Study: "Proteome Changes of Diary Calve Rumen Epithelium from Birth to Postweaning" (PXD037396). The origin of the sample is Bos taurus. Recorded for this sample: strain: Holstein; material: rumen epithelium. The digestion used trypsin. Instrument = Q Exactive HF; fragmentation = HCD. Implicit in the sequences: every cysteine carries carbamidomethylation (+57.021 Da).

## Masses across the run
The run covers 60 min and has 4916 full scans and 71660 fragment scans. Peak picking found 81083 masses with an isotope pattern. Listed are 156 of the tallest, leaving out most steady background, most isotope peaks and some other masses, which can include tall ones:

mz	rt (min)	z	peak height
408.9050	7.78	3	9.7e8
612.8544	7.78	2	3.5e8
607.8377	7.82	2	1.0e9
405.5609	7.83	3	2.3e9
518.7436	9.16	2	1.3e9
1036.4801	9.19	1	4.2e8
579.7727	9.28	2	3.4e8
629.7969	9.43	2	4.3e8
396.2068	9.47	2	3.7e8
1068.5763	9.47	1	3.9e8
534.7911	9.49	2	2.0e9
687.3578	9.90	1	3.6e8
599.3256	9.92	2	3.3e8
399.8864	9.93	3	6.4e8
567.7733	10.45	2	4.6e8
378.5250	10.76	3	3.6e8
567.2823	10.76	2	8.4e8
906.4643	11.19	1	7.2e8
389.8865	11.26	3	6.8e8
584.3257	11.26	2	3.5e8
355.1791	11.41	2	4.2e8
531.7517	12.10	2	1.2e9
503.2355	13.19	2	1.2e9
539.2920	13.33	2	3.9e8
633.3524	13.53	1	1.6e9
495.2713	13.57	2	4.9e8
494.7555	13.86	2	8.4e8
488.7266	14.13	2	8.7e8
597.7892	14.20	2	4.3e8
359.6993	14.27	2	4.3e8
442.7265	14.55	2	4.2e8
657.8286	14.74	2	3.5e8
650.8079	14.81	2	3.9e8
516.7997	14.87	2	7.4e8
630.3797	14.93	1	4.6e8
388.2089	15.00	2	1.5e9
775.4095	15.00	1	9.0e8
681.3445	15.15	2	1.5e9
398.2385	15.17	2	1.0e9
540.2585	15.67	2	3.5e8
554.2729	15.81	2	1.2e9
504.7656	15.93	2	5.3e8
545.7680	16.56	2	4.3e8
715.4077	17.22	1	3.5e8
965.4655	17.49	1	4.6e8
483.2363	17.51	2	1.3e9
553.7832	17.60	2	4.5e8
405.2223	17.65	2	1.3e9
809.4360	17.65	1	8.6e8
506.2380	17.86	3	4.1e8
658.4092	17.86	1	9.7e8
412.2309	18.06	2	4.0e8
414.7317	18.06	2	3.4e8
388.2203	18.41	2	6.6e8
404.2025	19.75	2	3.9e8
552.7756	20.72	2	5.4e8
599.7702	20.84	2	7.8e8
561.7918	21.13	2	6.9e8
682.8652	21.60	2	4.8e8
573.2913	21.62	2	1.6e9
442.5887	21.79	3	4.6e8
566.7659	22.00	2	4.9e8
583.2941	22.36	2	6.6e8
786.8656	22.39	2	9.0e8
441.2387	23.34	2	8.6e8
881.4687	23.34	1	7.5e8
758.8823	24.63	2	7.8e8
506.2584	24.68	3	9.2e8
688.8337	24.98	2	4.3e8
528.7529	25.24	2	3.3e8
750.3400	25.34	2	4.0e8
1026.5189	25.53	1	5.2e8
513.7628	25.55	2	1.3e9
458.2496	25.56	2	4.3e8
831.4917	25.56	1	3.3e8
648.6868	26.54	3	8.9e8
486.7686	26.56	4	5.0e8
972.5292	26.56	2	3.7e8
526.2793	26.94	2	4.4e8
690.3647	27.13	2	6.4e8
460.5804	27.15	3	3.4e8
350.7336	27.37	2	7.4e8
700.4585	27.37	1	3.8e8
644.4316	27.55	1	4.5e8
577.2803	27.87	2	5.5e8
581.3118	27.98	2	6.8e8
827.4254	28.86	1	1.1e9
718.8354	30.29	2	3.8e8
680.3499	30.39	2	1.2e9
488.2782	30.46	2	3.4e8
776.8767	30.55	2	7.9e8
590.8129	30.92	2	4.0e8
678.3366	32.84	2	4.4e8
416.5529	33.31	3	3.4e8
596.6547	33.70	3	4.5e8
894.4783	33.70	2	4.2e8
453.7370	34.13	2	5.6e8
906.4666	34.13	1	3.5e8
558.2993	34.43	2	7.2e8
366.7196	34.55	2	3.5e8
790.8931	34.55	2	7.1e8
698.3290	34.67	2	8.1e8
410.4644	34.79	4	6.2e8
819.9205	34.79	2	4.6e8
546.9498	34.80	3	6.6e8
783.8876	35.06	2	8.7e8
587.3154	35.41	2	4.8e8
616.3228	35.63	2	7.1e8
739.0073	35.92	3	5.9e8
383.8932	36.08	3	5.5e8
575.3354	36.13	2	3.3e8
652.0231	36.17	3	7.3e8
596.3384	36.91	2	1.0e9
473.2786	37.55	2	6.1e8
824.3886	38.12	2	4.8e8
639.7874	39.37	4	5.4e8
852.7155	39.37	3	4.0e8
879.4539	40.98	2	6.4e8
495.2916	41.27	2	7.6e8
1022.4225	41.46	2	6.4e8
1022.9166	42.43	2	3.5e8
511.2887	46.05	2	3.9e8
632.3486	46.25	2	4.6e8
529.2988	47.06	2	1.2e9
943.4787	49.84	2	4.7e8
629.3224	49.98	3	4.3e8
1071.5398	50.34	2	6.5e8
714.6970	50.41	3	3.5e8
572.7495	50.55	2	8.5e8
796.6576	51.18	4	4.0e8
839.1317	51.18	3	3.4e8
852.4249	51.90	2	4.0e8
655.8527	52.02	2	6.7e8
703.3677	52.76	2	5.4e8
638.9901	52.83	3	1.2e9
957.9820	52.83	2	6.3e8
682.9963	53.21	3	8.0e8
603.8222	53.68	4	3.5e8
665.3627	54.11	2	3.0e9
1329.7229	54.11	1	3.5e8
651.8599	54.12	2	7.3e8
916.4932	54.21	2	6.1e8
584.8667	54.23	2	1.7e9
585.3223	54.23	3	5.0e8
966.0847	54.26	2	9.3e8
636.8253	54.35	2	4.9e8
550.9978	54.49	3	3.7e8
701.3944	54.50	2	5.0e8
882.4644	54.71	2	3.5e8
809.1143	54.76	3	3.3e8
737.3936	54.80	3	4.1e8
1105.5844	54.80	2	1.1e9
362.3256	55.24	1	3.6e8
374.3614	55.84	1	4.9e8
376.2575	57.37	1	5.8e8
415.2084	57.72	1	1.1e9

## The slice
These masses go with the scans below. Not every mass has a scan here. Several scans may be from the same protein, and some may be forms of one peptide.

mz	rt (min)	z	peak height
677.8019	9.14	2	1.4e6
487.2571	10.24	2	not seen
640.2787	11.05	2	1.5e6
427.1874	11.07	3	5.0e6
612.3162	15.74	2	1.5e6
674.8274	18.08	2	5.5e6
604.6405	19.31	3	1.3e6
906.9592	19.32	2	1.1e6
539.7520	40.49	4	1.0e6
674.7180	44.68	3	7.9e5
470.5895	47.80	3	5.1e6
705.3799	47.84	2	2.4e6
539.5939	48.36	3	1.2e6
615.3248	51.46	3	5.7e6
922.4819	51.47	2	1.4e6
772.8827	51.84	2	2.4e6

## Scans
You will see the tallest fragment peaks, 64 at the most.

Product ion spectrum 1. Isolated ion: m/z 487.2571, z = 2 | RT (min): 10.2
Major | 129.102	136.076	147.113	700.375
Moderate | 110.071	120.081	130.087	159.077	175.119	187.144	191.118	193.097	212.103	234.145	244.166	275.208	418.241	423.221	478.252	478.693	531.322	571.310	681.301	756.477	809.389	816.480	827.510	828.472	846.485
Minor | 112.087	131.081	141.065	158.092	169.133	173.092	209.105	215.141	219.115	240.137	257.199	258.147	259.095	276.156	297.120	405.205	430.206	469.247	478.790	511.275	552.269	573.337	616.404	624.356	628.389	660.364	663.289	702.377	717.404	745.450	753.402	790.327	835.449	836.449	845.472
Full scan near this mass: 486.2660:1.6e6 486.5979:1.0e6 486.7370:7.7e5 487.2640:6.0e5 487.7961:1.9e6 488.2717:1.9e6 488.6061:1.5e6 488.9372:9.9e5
Ranked matches: {"QGQELTAAR": "90%"}
Protein: UBX domain-containing protein 1 (UBXN1, Q32KW2)
Ions assigned: 175.119 y1+, 418.241 y4+, 531.322 y5+, 660.364 y6+, 423.221 y8++, 297.120 b3-NH3+, 158.092 a2+, 478.252 parent-H2O++, 112.087 Imm-R-NH3

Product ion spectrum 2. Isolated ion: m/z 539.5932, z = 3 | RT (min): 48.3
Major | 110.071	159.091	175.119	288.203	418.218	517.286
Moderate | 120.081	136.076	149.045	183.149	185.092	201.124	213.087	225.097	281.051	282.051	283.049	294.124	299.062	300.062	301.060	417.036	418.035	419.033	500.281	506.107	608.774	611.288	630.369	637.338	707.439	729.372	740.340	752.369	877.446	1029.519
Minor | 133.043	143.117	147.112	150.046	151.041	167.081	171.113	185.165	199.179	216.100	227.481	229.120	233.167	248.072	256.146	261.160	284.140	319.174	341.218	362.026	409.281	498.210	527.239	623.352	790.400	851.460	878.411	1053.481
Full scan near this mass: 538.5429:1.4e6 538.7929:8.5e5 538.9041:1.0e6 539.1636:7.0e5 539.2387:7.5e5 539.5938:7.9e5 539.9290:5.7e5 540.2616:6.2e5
Ranked matches: {"SHSWLESCIVGWR": "99%"}
Protein: Mannose-1-phosphate guanylyltransferase catalytic subunit beta (GMPPB, Q2YDJ9)
Ions assigned: 175.119 y1+, 418.218 y3+, 517.286 y4+, 630.369 y5+, 790.400 y6+, 225.097 b2+, 498.210 b4+, 611.288 b5+, 740.340 b6+, 110.071 Imm-H, 133.043 Imm-C(cam), 159.091 Imm-W

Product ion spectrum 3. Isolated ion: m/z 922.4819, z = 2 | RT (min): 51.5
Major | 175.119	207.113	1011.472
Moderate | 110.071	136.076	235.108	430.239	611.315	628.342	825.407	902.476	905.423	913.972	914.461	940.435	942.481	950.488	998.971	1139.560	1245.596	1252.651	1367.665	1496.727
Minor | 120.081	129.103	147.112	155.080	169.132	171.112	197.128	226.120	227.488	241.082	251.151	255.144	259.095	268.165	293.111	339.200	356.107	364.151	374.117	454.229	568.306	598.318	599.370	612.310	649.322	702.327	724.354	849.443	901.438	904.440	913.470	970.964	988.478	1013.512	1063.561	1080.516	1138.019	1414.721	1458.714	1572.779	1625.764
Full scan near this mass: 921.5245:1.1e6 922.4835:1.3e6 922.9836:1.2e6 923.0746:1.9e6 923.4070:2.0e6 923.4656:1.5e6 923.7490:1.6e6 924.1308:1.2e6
Ranked matches: {"VPVFRPMDLMVEASPR": "90%"}
Protein: Serine/threonine-protein phosphatase 2A 55 kDa regulatory subunit B (PPP2R2A, A0AAA9SXD4)
Ions assigned: 175.119 y1+, 430.239 y4+, 902.476 y8+, 1245.596 y11+, 197.128 b2+, 599.370 b5+, 942.481 b8+, 1414.721 b12+, 1572.779 b14+, 255.144 y2-NH3+, 169.132 a2+, 913.470 parent-H2O++, 913.972 parent-NH3++, 120.081 Imm-F
Apparently also in the isolation window: AYEEDYGSNLEEDIKADTSGYLER (3+), giving 235.108 b2+, 364.151 b3+, 825.407 y7+, 940.435 y8+, 1011.472 y9+, 1252.651 y11+, 1496.727 y13+, 1625.764 y14+

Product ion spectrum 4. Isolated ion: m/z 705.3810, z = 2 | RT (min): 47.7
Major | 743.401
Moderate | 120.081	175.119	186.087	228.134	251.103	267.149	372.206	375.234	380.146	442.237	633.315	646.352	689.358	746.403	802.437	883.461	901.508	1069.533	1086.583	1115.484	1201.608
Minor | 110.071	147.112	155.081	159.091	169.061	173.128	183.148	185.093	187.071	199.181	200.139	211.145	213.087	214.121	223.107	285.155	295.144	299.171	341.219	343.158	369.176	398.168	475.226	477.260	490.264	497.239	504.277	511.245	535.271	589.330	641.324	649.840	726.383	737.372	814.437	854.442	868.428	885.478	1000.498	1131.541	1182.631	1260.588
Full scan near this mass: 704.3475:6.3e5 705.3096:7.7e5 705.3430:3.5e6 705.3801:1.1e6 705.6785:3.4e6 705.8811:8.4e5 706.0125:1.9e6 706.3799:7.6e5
Ranked matches: {"INLWHLEITDR": "99%"}
Protein: Serine/threonine-protein phosphatase 2A 55 kDa regulatory subunit B (PPP2R2A, A0AAA9SXD4)
Ions assigned: 175.119 y1+, 504.277 y4+, 633.315 y5+, 746.403 y6+, 883.461 y7+, 442.237 y7++, 1069.533 y8+, 535.271 y8++, 1182.631 y9+, 228.134 b2+, 341.219 b3+, 646.352 b5-H2O+, 200.139 a2+, 110.071 Imm-H, 159.091 Imm-W

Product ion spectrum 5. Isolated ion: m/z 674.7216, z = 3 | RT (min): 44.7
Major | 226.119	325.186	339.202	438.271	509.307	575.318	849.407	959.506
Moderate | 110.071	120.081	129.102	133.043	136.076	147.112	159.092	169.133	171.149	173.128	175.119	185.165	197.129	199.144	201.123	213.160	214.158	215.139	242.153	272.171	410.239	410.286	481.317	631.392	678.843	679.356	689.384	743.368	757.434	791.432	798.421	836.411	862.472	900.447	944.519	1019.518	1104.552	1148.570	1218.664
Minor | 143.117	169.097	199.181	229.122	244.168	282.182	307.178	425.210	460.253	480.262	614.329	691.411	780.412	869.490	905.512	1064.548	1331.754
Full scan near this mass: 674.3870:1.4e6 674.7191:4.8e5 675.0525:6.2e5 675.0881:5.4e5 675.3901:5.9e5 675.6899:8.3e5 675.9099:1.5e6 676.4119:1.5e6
Ranked matches: {"IVVEHLIMKPACPLFVR": "99%"}
Protein: Transmembrane protein 33 (TMEM33, A0ABI0P2V6)
Ions assigned: 175.119 y1+, 631.392 y5+, 791.432 y6+, 862.472 y7+, 959.506 y8+, 480.262 y8++, 1218.664 y10+, 1331.754 y11+, 905.512 y15++, 213.160 b2+, 691.411 b6+, 185.165 a2+, 110.071 Imm-H, 120.081 Imm-F, 133.043 Imm-C(cam)

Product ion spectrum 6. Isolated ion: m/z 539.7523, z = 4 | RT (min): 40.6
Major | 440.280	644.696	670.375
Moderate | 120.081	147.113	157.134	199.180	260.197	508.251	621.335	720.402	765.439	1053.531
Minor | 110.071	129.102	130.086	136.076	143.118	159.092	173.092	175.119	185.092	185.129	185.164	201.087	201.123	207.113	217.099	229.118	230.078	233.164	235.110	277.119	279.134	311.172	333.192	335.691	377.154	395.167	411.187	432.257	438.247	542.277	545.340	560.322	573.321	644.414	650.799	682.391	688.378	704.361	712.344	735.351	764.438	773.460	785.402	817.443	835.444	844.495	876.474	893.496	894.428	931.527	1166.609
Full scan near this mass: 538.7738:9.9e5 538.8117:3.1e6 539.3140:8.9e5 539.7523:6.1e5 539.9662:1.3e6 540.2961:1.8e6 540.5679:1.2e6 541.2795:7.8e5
Ranked matches: {"AEVQEGLEFMQHSEAHWK": "90%"}
Protein: Tetratricopeptide repeat protein 38 (FLJ20699, Q0V7L6)
Ions assigned: 147.113 y1+, 333.192 y2+, 894.428 y7+, 650.799 y10++, 201.087 b2+, 129.102 y1-H2O+, 130.086 y1-NH3+, 411.187 b4-NH3+, 173.092 a2+, 110.071 Imm-H, 120.081 Imm-F, 159.092 Imm-W

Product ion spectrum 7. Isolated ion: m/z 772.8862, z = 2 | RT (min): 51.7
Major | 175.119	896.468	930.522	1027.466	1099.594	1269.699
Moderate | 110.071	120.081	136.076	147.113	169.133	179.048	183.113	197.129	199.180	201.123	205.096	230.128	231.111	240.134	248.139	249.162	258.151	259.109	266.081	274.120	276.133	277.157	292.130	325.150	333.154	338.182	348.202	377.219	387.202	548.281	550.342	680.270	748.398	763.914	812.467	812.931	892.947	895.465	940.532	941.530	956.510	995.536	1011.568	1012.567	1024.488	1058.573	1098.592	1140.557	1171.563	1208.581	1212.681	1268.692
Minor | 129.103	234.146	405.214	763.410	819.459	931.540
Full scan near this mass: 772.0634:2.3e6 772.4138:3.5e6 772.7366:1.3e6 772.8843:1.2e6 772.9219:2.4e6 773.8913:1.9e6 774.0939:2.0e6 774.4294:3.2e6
Ranked matches: {"FGSLLPIHPVMSSC": "99%"}
Protein: Serine/threonine-protein phosphatase 2A activator (PTPA, Q2KJ44)
Ions assigned: 179.048 y1+, 266.081 y2+, 680.270 y6+, 1027.466 y9+, 1140.557 y10+, 205.096 b2+, 292.130 b3+, 405.214 b4+, 274.120 b3-H2O+, 387.202 b4-H2O+, 377.219 a4+, 348.202 internal-PIH, 110.071 Imm-H, 120.081 Imm-F

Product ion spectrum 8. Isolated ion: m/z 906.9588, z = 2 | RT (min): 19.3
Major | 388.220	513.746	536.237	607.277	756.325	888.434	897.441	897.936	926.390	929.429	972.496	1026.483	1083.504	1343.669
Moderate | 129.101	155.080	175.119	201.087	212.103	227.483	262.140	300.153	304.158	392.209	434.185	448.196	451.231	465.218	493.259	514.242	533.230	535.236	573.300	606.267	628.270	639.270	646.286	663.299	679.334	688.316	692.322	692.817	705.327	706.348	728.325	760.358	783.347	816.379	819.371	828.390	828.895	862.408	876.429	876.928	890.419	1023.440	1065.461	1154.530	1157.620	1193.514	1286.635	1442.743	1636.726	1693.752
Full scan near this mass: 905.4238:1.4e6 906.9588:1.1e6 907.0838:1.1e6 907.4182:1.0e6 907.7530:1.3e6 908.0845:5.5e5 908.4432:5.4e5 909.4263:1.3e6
Ranked matches: {"GPGSAVGEGKPVLTEEER as its M+1 isotope": "99%"}
Protein: UBX domain-containing protein 1 (UBXN1, Q32KW2)
Ions assigned: 175.119 y1+, 304.158 y2+, 663.299 y5+, 972.496 y8+, 1157.620 y10+, 1286.635 y11+, 1343.669 y12+, 1442.743 y13+, 155.080 b2+, 212.103 b3+, 451.231 b6-H2O+, 897.441 parent-H2O++, 897.936 parent-NH3++

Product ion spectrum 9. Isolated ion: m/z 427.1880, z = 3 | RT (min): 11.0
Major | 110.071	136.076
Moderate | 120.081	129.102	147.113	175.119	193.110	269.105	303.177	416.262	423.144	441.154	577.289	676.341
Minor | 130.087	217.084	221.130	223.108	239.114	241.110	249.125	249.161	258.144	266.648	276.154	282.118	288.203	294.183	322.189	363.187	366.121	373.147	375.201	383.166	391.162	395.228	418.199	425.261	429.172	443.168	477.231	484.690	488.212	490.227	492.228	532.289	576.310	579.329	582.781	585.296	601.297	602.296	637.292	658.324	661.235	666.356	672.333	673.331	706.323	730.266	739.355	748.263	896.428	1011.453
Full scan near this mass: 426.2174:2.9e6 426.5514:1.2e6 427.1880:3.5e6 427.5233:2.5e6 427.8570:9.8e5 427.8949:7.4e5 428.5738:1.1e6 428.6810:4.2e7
Ranked matches: {"HMN[Deamidated]GYGSHTFK": "99%"}
Protein: Catalase (CAT, P00432)
Ions assigned: 147.113 y1+, 294.183 y2+, 395.228 y3+, 532.289 y4+, 266.648 y4++, 676.341 y6+, 896.428 y8+, 1011.453 y9+, 269.105 b2+, 441.154 b4+, 661.235 b6+, 748.263 b7+, 443.168 b8++, 129.102 y1-H2O+, 130.087 y1-NH3+, 602.296 y5-NH3+, 658.324 y6-H2O+, 366.121 b3-H2O+, 423.144 b4-H2O+, 730.266 b7-H2O+, 484.690 b9-H2O++, 241.110 a2+, 221.130 internal-TF-CO, 239.114 internal-HT, 249.125 internal-TF, 282.118 internal-GSH, 383.166 internal-GSHT, 110.071 Imm-H, 120.081 Imm-F, 136.076 Imm-Y

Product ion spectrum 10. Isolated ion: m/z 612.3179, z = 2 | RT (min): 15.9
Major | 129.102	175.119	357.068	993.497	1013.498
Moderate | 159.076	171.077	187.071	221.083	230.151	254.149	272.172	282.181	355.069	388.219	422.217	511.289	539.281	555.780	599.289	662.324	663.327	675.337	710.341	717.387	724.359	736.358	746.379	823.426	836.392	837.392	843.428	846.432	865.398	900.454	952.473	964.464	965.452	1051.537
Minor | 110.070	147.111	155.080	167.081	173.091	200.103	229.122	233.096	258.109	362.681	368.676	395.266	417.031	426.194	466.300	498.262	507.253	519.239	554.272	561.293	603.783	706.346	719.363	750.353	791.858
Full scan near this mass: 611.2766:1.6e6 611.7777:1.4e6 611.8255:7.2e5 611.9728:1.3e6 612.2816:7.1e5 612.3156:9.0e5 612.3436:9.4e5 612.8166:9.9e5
Ranked matches: {"ATVELYEDRK": "90%"}
Protein: Protein-serine/threonine kinase (PDK3, A6QLG3)
Ions assigned: 147.111 y1+, 710.341 y5+, 823.426 y6+, 952.473 y7+, 1051.537 y8+, 173.091 b2+, 129.102 y1-H2O+, 155.080 b2-H2O+, 254.149 b3-H2O+

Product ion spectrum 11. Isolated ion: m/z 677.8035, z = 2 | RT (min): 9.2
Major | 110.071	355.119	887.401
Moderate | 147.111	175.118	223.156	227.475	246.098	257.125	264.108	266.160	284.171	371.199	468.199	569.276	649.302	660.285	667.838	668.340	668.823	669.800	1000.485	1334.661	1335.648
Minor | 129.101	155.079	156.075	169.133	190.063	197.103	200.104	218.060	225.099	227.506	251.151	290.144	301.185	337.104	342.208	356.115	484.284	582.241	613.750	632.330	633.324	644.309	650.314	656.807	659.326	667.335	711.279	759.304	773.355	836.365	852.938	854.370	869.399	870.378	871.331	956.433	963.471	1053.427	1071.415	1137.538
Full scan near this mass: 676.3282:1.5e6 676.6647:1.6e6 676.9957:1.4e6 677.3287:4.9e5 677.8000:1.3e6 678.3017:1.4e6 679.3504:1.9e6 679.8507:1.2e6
Ranked matches: {"GCHINECLSHK": "99%"}
Protein: Prolow-density lipoprotein receptor-related protein 1 (LRP1, E1BGJ0)
Ions assigned: 147.111 y1+, 284.171 y2+, 371.199 y3+, 484.284 y4+, 644.309 y5+, 773.355 y6+, 887.401 y7+, 1000.485 y8+, 1137.538 y9+, 569.276 y9++, 649.302 y10++, 218.060 b2+, 355.119 b3+, 468.199 b4+, 582.241 b5+, 711.279 b6+, 871.331 b7+, 1071.415 b9+, 129.101 y1-H2O+, 266.160 y2-H2O+, 869.399 y7-H2O+, 870.378 y7-NH3+, 337.104 b3-H2O+, 1053.427 b9-H2O+, 190.063 a2+, 223.156 internal-HI-CO, 251.151 internal-HI, 110.071 Imm-H

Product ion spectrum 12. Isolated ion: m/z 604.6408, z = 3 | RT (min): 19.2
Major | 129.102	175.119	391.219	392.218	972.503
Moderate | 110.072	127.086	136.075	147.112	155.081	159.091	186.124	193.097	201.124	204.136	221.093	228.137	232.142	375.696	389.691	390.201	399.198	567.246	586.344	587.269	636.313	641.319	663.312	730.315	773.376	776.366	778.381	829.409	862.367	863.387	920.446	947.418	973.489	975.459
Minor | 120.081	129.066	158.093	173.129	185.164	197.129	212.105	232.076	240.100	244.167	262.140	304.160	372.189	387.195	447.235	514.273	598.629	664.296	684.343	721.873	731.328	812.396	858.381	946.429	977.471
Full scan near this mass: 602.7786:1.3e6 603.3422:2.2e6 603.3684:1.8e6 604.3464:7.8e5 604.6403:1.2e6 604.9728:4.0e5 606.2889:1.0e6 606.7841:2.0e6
Ranked matches: {"GPGSAVGEGKPVLTEEER": "90%"}
Protein: UBX domain-containing protein 1 (UBXN1, Q32KW2)
Ions assigned: 175.119 y1+, 304.160 y2+, 776.366 y6+, 972.503 y8+, 721.873 y13++, 829.409 y16++, 155.081 b2+, 212.105 b3+, 158.093 y1-NH3+, 920.446 b11-NH3+, 127.086 a2+, 598.629 parent-H2O+++, 372.189 internal-GEGK

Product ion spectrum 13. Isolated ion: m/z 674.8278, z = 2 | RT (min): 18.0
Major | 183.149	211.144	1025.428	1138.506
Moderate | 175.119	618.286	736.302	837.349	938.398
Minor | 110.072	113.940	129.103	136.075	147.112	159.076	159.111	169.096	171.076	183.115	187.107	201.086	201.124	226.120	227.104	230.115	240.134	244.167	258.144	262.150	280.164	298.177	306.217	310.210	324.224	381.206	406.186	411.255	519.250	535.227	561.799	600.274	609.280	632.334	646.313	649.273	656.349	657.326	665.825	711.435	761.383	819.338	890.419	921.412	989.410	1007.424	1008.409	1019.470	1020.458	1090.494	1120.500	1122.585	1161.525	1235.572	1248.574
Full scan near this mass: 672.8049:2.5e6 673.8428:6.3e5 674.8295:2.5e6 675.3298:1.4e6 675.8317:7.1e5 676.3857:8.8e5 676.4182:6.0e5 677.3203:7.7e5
Ranked matches: {"LPLSTTSNEACR": "99%"}
Protein: Tetratricopeptide repeat protein 38 (FLJ20699, Q0V7L6)
Ions assigned: 175.119 y1+, 406.186 y3+, 535.227 y4+, 649.273 y5+, 736.302 y6+, 837.349 y7+, 938.398 y8+, 1025.428 y9+, 1138.506 y10+, 1235.572 y11+, 618.286 y11++, 211.144 b2+, 324.224 b3+, 411.255 b4+, 819.338 y7-H2O+, 1007.424 y9-H2O+, 1008.409 y9-NH3+, 1120.500 y10-H2O+, 609.280 y11-H2O++, 306.217 b3-H2O+, 183.149 a2+, 665.825 parent-H2O++, 201.086 internal-EA, 201.124 internal-LS, 280.164 internal-PLS-H2O, 298.177 internal-PLS
Apparently also in the isolation window: VSAAEEELQESR (2+), giving 187.107 b2+, 258.144 b3+, 262.150 y2+, 519.250 y4+, 632.334 y5+, 890.419 y7+, 1090.494 y9+, 1248.574 y11+

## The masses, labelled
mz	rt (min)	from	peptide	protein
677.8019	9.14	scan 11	GCHINECLSHK	LRP1
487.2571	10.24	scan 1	QGQELTAAR	UBXN1
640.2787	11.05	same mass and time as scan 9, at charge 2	HMN[Deamidated]GYGSHTFK	CAT
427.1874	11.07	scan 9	HMN[Deamidated]GYGSHTFK	CAT
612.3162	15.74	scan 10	ATVELYEDRK	PDK3
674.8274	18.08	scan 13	LPLSTTSNEACR	Tetratricopeptide repeat protein 38 (Q0V7L6)
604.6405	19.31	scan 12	GPGSAVGEGKPVLTEEER	UBXN1
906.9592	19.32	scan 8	GPGSAVGEGKPVLTEEER as its M+1 isotope	UBXN1
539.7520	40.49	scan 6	AEVQEGLEFMQHSEAHWK	Tetratricopeptide repeat protein 38 (Q0V7L6)
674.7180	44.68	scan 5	IVVEHLIMKPACPLFVR	TMEM33
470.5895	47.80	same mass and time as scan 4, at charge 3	INLWHLEITDR	PPP2R2A
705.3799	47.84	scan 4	INLWHLEITDR	PPP2R2A
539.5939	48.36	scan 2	SHSWLESCIVGWR	GMPPB
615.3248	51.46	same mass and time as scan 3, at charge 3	VPVFRPMDLMVEASPR	PPP2R2A
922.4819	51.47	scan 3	VPVFRPMDLMVEASPR	PPP2R2A
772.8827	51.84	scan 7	FGSLLPIHPVMSSC	PTPA

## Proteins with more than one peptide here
- Scans 1, 8 and 12: 2 peptides of UBX domain-containing protein 1 (UBXN1, Q32KW2). These scans cover residues 74-91 and 127-135 of its 297 residues.
- Scans 3 and 4: 2 peptides of Serine/threonine-protein phosphatase 2A 55 kDa regulatory subunit B (PPP2R2A, A0AAA9SXD4). These scans cover residues 154-169 and 200-210 of its 447 residues.
- Scans 6 and 13: 2 peptides of Tetratricopeptide repeat protein 38 (FLJ20699, Q0V7L6). These scans cover residues 18-29 and 228-245 of its 460 residues.